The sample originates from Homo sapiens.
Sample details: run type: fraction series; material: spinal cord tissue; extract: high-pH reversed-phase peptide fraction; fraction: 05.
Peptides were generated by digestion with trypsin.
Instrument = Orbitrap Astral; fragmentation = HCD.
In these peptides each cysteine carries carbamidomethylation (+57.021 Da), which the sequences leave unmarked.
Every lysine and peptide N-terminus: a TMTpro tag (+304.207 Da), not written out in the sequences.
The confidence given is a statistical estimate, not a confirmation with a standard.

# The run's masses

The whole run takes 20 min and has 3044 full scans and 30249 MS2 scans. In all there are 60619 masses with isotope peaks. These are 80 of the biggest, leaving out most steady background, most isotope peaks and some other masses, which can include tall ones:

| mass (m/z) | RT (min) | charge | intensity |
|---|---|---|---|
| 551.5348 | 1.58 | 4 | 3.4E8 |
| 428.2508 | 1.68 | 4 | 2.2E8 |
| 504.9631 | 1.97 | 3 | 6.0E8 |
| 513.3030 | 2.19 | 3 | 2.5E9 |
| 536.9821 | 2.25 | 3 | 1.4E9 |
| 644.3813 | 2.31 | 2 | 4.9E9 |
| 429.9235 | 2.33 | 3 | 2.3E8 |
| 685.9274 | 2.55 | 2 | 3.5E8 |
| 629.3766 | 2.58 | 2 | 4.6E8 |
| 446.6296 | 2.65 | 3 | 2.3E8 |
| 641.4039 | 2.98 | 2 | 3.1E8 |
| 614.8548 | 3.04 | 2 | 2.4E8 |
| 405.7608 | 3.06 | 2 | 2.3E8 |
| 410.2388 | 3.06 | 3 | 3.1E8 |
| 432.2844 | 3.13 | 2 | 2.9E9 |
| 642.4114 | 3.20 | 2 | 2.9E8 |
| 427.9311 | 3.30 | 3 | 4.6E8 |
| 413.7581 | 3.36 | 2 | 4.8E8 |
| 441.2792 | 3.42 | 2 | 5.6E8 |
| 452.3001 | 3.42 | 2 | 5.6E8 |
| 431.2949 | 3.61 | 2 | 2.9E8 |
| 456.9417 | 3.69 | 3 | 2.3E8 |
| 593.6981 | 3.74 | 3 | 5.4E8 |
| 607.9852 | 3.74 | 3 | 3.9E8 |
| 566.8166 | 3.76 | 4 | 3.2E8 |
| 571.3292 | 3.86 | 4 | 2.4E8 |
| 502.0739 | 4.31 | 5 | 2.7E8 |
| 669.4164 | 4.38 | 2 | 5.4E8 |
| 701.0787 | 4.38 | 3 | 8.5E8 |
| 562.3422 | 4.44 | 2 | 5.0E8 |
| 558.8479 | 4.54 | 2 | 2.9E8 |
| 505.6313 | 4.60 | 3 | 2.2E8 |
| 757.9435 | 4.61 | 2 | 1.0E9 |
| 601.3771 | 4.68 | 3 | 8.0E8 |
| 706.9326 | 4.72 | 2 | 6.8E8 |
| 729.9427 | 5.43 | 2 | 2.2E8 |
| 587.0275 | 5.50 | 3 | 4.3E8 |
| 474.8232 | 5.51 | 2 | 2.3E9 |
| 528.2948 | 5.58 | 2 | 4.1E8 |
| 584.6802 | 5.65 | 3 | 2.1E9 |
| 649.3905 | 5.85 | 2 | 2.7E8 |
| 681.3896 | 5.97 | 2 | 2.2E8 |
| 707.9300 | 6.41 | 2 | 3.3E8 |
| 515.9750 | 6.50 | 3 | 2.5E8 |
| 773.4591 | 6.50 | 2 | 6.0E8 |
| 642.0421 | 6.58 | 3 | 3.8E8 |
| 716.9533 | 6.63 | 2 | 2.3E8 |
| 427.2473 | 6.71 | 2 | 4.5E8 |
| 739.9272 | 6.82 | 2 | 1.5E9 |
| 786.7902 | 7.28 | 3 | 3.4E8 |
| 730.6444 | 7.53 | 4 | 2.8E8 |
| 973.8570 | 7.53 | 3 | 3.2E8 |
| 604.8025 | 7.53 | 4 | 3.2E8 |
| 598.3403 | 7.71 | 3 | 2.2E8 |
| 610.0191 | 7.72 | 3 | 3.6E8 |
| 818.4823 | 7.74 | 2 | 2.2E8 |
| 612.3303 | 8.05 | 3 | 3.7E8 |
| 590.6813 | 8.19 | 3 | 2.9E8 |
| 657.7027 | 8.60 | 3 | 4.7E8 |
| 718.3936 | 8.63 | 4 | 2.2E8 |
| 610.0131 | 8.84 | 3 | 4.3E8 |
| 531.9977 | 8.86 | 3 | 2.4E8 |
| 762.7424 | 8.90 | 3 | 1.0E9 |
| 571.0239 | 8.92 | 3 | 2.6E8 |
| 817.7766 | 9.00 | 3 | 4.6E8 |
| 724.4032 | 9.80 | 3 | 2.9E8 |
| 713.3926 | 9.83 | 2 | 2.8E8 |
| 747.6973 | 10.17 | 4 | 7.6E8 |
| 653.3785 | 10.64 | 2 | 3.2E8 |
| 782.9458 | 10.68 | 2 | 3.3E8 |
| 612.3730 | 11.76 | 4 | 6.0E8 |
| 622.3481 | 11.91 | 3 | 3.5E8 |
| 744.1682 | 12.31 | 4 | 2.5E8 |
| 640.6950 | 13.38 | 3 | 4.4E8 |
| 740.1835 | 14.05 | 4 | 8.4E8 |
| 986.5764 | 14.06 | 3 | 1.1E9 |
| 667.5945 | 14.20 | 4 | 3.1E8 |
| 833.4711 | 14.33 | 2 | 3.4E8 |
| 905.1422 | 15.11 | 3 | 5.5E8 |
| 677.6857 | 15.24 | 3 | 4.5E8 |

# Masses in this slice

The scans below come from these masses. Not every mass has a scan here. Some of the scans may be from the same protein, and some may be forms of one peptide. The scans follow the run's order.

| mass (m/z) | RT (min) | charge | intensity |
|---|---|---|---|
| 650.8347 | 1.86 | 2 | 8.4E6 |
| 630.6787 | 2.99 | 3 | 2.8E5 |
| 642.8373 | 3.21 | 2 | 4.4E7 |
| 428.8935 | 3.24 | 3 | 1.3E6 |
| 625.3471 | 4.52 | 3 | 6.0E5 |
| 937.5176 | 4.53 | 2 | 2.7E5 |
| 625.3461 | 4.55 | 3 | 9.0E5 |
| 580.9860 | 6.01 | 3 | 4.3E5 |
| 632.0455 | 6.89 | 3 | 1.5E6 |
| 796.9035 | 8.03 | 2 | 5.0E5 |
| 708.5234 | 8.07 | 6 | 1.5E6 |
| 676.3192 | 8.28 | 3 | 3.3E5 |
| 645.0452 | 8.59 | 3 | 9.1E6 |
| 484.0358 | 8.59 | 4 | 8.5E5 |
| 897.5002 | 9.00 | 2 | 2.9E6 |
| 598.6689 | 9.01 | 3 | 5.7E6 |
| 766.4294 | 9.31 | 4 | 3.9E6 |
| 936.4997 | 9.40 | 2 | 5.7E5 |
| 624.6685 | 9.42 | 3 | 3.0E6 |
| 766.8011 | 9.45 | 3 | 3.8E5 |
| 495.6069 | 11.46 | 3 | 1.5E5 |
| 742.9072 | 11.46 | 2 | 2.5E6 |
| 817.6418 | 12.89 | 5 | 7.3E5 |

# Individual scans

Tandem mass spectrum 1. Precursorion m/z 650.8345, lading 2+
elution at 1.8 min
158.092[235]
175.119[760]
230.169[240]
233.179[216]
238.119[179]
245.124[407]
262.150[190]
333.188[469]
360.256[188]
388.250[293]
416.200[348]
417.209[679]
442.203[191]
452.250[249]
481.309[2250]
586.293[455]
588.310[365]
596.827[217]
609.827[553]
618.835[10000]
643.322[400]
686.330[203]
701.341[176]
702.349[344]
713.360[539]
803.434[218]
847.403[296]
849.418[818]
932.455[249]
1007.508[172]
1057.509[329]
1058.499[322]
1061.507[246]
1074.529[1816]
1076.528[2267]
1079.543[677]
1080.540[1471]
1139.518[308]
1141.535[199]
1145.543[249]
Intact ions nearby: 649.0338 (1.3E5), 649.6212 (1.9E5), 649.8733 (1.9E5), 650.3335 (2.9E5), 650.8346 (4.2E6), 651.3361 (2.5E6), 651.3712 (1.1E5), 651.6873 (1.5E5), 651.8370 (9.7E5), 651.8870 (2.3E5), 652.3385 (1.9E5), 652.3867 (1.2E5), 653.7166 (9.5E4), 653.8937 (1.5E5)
Annotation: 175.119 y1 +R, 262.150 y2 +S, 333.188 y3 +A, 588.310 y6 +PGT, 702.349 y8 +GG, 849.418 y9 +F, 452.250 b1 +M[Oxidation], 713.360 b4 +FGG, 158.092 y1-NH3, 245.124 y2-NH3, 417.209 y4-NH3, 803.434 b6-CH4SO, 618.835 precursor-CH4SO 2+
Candidate sequences:
1. M[Oxidation]FGGPGTASR, probability 99%
Source protein: Vimentin (VIM, P08670)

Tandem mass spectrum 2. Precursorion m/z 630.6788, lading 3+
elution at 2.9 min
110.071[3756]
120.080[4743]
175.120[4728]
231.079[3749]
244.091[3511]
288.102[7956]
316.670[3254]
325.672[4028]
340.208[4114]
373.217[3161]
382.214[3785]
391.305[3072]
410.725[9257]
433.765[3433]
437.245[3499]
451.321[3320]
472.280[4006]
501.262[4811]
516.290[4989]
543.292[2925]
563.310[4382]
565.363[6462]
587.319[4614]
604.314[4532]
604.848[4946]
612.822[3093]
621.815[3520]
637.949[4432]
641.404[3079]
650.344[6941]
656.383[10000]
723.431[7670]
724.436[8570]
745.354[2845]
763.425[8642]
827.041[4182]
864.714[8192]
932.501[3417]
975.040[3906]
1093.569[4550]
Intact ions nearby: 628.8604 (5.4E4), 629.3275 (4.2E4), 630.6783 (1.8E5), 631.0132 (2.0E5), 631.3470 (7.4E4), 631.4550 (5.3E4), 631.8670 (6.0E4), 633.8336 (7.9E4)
Annotation: 451.321 y1 +K, 565.363 y2 +N, 723.431 y4 +SA, 563.310 b3 +GNS, 650.344 b4 +S, 763.425 b5 +L
Candidate sequences:
1. GNSSLGM[Oxidation]TVSANK, probability 99%
Source protein: Multiple PDZ domain protein (MPDZ, O75970)

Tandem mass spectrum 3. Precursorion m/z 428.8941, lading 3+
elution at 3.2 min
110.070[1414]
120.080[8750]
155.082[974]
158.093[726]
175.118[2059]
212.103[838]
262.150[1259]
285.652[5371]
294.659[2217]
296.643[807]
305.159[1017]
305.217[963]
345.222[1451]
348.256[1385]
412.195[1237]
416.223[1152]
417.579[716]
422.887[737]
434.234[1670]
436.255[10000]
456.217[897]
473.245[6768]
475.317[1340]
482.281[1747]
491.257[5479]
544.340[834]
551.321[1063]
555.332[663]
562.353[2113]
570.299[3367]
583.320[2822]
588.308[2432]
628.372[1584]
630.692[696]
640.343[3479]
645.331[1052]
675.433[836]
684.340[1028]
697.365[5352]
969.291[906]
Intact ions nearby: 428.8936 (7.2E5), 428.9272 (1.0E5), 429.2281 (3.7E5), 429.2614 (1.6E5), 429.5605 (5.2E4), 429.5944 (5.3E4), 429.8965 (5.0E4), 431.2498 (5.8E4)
Relative to scan 1, the neutral mass is about 15.99 Da lighter. The peaks in common include scan 1's y1, y2 and y6. Moved by the same mass: scan 1's b1 to 436.255, b4 to 697.365.
Annotation: 175.118 y1 +R, 262.150 y2 +S, 434.234 y4 +TA, 491.257 y5 +G, 588.308 y6 +P, 294.659 y6 2+, 645.331 y7 +G, 436.255 b1 +M, 583.320 b2 +F, 640.343 b3 +G, 697.365 b4 +G, 158.093 y1-NH3, 416.223 y4-H2O, 473.245 y5-H2O, 570.299 y6-H2O, 285.652 y6-H2O 2+, 684.340 y8-H2O, 555.332 a2, 422.887 precursor-H2O 3+, 155.082 int GP, 212.103 int GGP, 120.080 imm. F
Candidate sequences:
1. MFGGPGTASR, probability 99%
Source protein: Vimentin (VIM, P08670)

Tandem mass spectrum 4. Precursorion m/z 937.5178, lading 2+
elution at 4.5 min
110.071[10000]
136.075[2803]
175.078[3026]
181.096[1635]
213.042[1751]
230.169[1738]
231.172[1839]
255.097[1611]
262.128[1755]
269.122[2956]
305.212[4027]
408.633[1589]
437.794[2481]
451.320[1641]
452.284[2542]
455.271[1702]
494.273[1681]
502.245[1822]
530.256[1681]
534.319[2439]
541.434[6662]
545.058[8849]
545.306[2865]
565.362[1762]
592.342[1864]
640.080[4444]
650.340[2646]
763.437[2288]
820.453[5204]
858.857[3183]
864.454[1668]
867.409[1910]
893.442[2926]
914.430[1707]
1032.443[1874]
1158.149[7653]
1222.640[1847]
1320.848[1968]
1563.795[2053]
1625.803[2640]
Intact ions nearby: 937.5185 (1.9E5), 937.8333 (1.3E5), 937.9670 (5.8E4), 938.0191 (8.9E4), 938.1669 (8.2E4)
Against scan 2, this peptide measures about 15.99 Da lighter. The peaks in common include scan 2's b4, b5, y1 and y2.
Annotation: 451.320 y1 +K, 565.362 y2 +N, 650.340 b4, 763.437 b5 +L, 820.453 b6 +G, 545.306 b3-H2O, 305.212 cleaved tag
Candidate sequences:
1. GNSSLGMTVSANK, probability 90%
Source protein: Multiple PDZ domain protein (MPDZ, O75970)

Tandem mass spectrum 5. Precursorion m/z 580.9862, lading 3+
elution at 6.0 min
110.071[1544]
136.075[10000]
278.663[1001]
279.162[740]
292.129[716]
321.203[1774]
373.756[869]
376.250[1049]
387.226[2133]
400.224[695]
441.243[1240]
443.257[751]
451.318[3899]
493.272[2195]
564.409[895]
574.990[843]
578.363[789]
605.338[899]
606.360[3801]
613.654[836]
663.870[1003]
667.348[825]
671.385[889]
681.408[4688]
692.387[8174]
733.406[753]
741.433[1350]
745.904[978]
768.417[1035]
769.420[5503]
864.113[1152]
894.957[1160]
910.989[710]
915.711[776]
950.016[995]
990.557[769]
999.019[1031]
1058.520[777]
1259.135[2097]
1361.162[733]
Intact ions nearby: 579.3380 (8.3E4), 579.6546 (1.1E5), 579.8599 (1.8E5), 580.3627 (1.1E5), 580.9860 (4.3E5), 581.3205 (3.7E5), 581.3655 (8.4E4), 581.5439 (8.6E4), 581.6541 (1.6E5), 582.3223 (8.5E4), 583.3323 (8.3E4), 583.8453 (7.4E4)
Annotation: 451.318 y1 +K, 681.408 y3 +TE, 493.272 b2 +GM, 606.360 b3 +L, 769.420 b4 +Y, 578.363 a3, 292.129 int YQ, 136.075 imm. Y
Candidate sequences:
1. GMLYYQTEK, probability 95%
Source protein: Neutrophil cytosol factor 2 (NCF2, P19878)

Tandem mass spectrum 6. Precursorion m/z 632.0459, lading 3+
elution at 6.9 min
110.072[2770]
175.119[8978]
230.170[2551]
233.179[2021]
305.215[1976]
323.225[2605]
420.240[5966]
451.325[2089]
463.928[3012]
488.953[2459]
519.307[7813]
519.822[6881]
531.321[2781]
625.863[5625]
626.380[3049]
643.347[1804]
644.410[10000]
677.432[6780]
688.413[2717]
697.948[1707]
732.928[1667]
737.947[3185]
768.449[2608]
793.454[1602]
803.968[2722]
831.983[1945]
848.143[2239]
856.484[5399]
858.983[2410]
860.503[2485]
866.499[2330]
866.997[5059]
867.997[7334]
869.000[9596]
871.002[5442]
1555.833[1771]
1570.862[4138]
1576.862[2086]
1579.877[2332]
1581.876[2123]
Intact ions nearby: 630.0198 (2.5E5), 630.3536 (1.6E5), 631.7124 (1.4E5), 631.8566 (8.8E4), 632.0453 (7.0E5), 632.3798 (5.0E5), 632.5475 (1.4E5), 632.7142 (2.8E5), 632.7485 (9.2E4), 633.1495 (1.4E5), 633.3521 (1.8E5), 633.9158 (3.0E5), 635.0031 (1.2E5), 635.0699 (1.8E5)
Annotation: 175.119 y1 +R, 531.321 y5, 644.410 y6 +L, 856.484 y8 +PD, 688.413 y10 2+ +SK, 737.947 y11 2+ +V, 420.240 b1 +D, 519.307 b2 +V, 519.822 b4 2+ +SK, 625.863 b6 2+ +PD, 732.928 b8 2+ +LT, 768.449 b9 2+ +A, 803.968 b10 2+ +A, 860.503 b11 2+ +L, 305.215 cleaved tag
Candidate sequences:
1. DVSKPDLTAALR, probability 99%
Source protein: Vimentin (VIM, P08670)

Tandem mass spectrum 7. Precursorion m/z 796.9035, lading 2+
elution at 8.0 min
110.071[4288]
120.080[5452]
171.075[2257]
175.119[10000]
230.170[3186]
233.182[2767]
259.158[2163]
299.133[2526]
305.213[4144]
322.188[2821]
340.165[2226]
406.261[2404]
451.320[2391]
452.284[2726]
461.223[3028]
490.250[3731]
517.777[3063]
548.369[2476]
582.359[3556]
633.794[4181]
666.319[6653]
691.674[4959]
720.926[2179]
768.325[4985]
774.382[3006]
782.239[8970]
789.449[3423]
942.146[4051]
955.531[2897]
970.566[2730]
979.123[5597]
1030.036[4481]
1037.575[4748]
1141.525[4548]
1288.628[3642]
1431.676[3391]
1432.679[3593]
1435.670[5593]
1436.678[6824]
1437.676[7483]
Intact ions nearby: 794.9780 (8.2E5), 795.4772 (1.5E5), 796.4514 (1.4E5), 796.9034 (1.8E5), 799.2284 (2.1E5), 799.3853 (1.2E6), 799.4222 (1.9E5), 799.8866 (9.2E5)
Annotation: 175.119 y1 +R, 322.188 y2 +F, 666.319 y5 +NTE, 1141.525 y9, 452.284 b1 +F, 120.080 imm. F, 305.213 cleaved tag
Candidate sequences:
1. FSTWTNTEFR, probability 70%
Source protein: Epoxide hydrolase 1 (EPHX1, P07099), if the peptide is right

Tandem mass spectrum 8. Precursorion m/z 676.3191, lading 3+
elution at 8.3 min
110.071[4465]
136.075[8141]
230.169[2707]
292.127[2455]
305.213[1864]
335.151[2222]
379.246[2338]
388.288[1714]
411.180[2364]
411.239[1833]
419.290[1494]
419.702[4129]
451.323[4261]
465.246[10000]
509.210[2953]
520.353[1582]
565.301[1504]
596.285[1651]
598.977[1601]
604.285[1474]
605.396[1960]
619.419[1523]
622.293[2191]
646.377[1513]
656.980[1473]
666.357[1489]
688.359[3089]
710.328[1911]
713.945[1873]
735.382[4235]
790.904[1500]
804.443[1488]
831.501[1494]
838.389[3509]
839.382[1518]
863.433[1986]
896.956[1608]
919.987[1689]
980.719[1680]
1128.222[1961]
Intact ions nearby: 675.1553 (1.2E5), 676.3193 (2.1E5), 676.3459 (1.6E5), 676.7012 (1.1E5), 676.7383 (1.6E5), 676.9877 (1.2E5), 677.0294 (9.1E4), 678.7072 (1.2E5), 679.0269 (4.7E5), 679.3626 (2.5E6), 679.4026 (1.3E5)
Annotation: 335.151 y2 +CR, 509.210 y4 +SS, 622.293 y5 +L, 735.382 y6 +I, 863.433 y7 +Q, 465.246 b1 +C, 596.285 b2 +M, 710.328 b3 +N, 838.389 b4 +Q, 604.285 y5-H2O, 292.127 int QY, 136.075 imm. Y, 305.213 cleaved tag
Candidate sequences:
1. CMNQYYQILSSCR, probability 99%
Source protein: Carnitine O-acetyltransferase (CRAT, P43155)

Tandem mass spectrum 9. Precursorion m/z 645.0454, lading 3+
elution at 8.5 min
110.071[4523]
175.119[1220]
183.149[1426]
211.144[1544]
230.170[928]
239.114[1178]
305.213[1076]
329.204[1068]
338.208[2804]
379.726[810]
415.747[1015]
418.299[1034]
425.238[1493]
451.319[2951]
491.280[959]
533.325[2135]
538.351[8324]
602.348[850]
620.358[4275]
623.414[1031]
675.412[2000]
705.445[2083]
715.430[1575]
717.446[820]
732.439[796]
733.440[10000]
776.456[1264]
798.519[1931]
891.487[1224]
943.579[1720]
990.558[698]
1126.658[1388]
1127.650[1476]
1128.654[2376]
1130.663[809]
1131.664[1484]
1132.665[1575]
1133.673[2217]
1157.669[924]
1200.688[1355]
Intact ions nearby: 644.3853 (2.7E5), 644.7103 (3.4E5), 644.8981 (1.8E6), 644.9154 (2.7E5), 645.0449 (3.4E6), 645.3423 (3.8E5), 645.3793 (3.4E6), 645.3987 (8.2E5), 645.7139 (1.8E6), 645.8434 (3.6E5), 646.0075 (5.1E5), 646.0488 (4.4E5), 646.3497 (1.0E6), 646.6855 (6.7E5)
Annotation: 451.319 y1 +K, 538.351 y2 +S, 675.412 y3 +H, 338.208 y3 2+, 776.456 y4 +T, 891.487 y5 +D, 990.558 y6 +V, 1200.688 y8 +PL, 418.299 b1 +L, 533.325 b2 +D, 620.358 b3 +S, 733.440 b4 +L, 943.579 b6 +PL, 1157.669 b8 +VD, 329.204 y3-H2O 2+, 379.726 y4-H2O 2+, 602.348 b3-H2O, 715.430 b4-H2O, 705.445 a4, 183.149 int LP-CO, 211.144 int LP, 239.114 int TH, 425.238 int PLVD, 110.071 imm. H, 305.213 cleaved tag
Candidate sequences:
1. LDSLPLVDTHSK, probability 99%
Source protein: Vimentin (VIM, P08670)

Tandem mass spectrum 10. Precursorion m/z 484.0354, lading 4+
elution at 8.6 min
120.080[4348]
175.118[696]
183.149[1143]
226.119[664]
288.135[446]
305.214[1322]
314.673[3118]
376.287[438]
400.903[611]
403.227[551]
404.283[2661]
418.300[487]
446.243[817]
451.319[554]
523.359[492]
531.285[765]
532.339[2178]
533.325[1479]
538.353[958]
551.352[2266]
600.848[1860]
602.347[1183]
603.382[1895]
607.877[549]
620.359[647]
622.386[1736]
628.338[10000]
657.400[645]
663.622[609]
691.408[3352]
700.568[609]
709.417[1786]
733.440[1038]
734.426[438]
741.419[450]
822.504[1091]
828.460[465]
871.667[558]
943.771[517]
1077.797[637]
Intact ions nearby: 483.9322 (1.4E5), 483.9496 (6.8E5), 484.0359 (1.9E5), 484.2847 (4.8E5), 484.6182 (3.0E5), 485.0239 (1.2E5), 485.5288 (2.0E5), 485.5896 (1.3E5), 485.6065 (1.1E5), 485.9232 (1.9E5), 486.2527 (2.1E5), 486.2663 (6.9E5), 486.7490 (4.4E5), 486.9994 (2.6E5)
The same neutral mass as scan 9, at another charge and at about the same time. Shared peaks include that scan's b1, b2, b3, b4, y1 and y2.
Annotation: 451.319 y1 +K, 538.353 y2 +S, 446.243 y5 2+ +DTH, 600.848 y8 2+ +PLV, 400.903 y8 3+, 657.400 y9 2+ +L, 418.300 b1 +L, 533.325 b2 +D, 620.359 b3 +S, 733.440 b4 +L, 602.347 b3-H2O, 305.214 cleaved tag
Candidate sequences:
1. LDSLPLVDTHSK, probability 99%
Source protein: Vimentin (VIM, P08670)

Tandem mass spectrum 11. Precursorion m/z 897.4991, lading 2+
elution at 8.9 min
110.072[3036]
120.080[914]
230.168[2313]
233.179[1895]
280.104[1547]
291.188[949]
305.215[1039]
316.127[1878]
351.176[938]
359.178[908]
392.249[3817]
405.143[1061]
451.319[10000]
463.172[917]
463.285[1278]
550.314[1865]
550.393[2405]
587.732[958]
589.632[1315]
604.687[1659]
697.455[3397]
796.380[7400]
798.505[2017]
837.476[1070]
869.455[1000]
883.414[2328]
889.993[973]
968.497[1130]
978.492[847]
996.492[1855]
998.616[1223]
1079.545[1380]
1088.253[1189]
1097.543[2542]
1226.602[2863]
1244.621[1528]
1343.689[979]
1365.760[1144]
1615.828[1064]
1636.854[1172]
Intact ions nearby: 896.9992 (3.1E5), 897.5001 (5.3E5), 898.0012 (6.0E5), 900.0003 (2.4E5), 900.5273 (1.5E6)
Annotation: 451.319 y1 +K, 550.393 y2 +V, 697.455 y3 +F, 798.505 y4 +T, 998.616 y6 +SL, 392.249 b1 +S, 463.285 b2 +A, 550.314 b3 +S, 796.380 b5 +MD, 883.414 b6 +S, 996.492 b7 +L, 1097.543 b8 +T, 1244.621 b9 +F, 1343.689 b10 +V, 978.492 b7-H2O, 1079.545 b8-H2O, 1226.602 b9-H2O, 968.497 a7, 405.143 int ASMD, 120.080 imm. F, 305.215 cleaved tag
Candidate sequences:
1. SASMDSLTFVK, probability 99%
Source protein: Carnitine O-acetyltransferase (CRAT, P43155)

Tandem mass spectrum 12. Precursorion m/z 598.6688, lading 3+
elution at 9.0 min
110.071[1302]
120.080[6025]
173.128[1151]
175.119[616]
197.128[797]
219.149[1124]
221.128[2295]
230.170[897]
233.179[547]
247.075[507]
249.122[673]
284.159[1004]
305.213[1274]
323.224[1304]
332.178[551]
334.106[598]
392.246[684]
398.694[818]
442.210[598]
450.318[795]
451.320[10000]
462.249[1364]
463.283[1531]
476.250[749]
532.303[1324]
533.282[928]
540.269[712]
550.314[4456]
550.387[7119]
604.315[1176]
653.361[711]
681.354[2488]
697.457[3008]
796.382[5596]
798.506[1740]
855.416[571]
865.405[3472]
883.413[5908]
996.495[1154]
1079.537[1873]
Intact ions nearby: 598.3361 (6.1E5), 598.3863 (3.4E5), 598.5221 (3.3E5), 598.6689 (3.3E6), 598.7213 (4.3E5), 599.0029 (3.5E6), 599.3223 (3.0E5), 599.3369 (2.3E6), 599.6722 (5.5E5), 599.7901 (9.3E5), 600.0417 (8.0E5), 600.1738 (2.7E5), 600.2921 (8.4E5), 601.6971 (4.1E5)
The same neutral mass as scan 11, at another charge and at about the same time. Recurring here: that scan's b3, b5, b6, b7, y1, y2, y3 and y4.
Annotation: 451.320 y1 +K, 550.387 y2 +V, 697.457 y3 +F, 798.506 y4 +T, 392.246 b1 +S, 463.283 b2 +A, 550.314 b3 +S, 681.354 b4 +M, 796.382 b5 +D, 883.413 b6 +S, 996.495 b7 +L, 532.303 b3-H2O, 865.405 b6-H2O, 1079.537 b8-H2O, 653.361 a4, 855.416 a6, 221.128 int TF-CO, 247.075 int MD, 249.122 int TF, 334.106 int SMD, 120.080 imm. F, 305.213 cleaved tag
Candidate sequences:
1. SASMDSLTFVK, probability 99%
Source protein: Carnitine O-acetyltransferase (CRAT, P43155)

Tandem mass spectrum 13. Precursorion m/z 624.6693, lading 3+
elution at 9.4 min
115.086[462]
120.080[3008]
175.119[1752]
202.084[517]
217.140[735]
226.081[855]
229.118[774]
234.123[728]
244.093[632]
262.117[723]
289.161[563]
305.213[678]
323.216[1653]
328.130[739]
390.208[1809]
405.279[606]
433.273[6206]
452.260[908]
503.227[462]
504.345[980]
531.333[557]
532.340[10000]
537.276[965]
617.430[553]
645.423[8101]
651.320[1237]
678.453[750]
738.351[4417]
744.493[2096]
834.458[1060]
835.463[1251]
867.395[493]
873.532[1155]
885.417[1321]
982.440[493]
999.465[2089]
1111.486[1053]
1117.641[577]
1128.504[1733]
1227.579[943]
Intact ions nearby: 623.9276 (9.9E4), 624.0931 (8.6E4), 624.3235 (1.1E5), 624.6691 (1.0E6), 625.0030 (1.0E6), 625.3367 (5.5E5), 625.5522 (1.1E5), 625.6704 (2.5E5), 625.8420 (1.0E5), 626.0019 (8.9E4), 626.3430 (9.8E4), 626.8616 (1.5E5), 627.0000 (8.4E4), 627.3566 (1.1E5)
Annotation: 175.119 y1 +R, 289.161 y2 +N, 390.208 y3 +T, 537.276 y4 +F, 651.320 y5 +N, 738.351 y6 +S, 885.417 y7 +F, 999.465 y8 +N, 1128.504 y9 +E, 1227.579 y10 +V, 433.273 b1 +Q, 532.340 b2 +V, 645.423 b3 +L, 744.493 b4 +V, 873.532 b5 +E, 982.440 y8-NH3, 1111.486 y9-NH3, 405.279 a1, 504.345 a2, 617.430 a3, 226.081 int EN-H2O, 229.118 int VE, 234.123 int NF-CO, 244.093 int EN, 262.117 int NF, 120.080 imm. F, 305.213 cleaved tag
Candidate sequences:
1. QVLVENFSNFTNR, probability 99%
Source protein: Thromboxane-A synthase (TBXAS1, P24557)

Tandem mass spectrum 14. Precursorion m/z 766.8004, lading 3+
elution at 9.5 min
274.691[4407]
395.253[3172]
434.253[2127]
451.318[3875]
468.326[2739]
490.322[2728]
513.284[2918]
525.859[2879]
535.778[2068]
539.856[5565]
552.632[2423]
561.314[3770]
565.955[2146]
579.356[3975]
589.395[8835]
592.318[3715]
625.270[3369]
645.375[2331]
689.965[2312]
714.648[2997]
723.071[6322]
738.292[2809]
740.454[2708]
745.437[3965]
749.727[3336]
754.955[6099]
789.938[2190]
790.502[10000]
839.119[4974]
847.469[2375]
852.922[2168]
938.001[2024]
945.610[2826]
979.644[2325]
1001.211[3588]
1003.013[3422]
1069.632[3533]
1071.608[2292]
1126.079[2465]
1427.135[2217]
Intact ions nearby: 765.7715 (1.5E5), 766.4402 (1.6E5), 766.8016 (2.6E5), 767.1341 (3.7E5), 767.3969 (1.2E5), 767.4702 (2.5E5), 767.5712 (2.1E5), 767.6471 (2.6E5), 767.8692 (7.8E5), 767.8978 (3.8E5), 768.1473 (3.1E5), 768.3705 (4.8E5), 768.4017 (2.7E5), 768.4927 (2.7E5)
Annotation: 451.318 y1 +K, 790.502 y4 +PLE, 561.314 y7 2+ +MAE, 979.644 b3 +KIE, 490.322 b3 2+, 539.856 b4 2+ +V, 589.395 b5 2+ +V, 754.955 b8 2+ +MAE
Candidate sequences:
1. KIEVVMAEPLEK, probability 90%
Source protein: Protein furry homolog-like (FRYL, O94915)

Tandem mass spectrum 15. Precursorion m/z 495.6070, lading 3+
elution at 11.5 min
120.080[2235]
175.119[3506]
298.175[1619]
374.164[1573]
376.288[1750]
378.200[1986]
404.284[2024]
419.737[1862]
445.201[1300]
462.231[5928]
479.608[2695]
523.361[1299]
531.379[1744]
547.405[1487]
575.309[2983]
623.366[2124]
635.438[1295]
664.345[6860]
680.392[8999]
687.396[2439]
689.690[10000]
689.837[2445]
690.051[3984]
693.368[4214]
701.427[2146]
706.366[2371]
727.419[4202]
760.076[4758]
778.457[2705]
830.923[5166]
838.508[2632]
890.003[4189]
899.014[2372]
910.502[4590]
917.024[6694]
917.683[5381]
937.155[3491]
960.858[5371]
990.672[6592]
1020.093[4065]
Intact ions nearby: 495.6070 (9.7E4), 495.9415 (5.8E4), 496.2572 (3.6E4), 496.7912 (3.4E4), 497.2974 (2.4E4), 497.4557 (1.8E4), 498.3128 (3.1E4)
Annotation: 175.119 y1 +R, 462.231 y4 +ATD, 575.309 y5 +L, 404.284 b1 +V, 680.392 b3 +FE, 910.502 b5 +VM, 374.164 y3-NH3, 445.201 y4-NH3, 376.288 a1, 523.361 a2, 120.080 imm. F
Candidate sequences:
1. VFEVMLATDR, probability 99%
Source protein: Protein-L-isoaspartate(D-aspartate) O-methyltransferase (PCMT1, P22061)

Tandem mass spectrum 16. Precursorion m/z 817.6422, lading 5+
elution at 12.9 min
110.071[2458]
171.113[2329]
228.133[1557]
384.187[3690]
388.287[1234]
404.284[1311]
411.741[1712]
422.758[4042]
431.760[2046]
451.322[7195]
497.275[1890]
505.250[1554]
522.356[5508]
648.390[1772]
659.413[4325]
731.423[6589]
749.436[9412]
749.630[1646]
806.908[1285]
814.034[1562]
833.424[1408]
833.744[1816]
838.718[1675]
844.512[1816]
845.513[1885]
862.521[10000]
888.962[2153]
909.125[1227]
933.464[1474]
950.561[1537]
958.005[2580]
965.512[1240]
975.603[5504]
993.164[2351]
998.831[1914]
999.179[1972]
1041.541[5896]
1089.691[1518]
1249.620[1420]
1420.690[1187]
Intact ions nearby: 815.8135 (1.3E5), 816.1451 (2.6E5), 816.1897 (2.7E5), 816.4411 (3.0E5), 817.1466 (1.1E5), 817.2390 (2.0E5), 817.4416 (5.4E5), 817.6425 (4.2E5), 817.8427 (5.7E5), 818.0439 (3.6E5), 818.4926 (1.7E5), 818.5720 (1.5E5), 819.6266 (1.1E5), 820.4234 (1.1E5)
Annotation: 451.322 y1 +K, 522.356 y2 +A, 659.413 y3 +H, 411.741 y4 2+ +Y, 888.962 y12 2+, 1041.541 y15 2+ +PAH, 1249.620 y19 2+, 833.424 y19 3+, 909.125 y21 3+ +NI, 998.831 y24 3+ +PTA, 648.390 b3 +TLE, 749.436 b4 +T, 862.521 b5 +L, 975.603 b6 +L, 731.423 b4-H2O, 844.512 b5-H2O, 228.133 int NI, 384.187 int PTAN, 505.250 int PAHAQ, 110.071 imm. H, 845.513 b5-H2O iso1
Candidate sequences:
1. TLETLLLPTANISDVDPAHAQHYQDVLYHAK selected as M+2, probability 90%
Source protein: Ras GTPase-activating-like protein IQGAP2 (IQGAP2, Q13576)

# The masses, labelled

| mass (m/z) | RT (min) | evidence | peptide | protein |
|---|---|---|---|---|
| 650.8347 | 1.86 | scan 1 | M[Oxidation]FGGPGTASR | VIM |
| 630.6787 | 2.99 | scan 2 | GNSSLGM[Oxidation]TVSANK | MPDZ |
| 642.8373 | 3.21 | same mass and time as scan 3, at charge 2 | MFGGPGTASR | VIM |
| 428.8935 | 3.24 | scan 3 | MFGGPGTASR | VIM |
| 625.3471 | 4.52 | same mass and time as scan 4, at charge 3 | GNSSLGMTVSANK | MPDZ |
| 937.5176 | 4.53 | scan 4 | GNSSLGMTVSANK | MPDZ |
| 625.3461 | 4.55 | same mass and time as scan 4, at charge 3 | GNSSLGMTVSANK | MPDZ |
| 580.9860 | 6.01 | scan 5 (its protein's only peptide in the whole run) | GMLYYQTEK | NCF2 (rests on one peptide) |
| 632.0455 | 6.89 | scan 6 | DVSKPDLTAALR | VIM |
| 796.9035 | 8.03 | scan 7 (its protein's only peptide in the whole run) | FSTWTNTEFR (uncertain) | EPHX1, if the peptide is right (rests on one peptide) |
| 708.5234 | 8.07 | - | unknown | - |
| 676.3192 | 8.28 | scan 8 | CMNQYYQILSSCR | CRAT |
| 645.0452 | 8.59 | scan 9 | LDSLPLVDTHSK | VIM |
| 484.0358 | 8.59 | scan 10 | LDSLPLVDTHSK | VIM |
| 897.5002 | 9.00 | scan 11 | SASMDSLTFVK | CRAT |
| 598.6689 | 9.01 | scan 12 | SASMDSLTFVK | CRAT |
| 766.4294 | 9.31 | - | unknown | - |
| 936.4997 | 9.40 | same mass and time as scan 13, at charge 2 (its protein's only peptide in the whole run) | QVLVENFSNFTNR | TBXAS1 (rests on one peptide) |
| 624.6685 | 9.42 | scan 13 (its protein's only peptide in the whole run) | QVLVENFSNFTNR | TBXAS1 (rests on one peptide) |
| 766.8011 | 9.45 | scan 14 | KIEVVMAEPLEK | FRYL |
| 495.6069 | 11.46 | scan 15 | VFEVMLATDR | PCMT1 |
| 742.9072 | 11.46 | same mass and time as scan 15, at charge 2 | VFEVMLATDR | PCMT1 |
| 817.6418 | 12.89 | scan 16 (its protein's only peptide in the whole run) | TLETLLLPTANISDVDPAHAQHYQDVLYHAK selected as M+2 | IQGAP2 (rests on one peptide) |

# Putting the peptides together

- Scans 1, 3, 6, 9 and 10: 3 peptides of Vimentin (VIM, P08670). These scans cover residues 14-23, 259-270 and 428-439 of its 466 residues.
- Scans 8, 11 and 12: 2 peptides of Carnitine O-acetyltransferase (CRAT, P43155). These scans cover residues 169-181 and 470-480 of its 626 residues.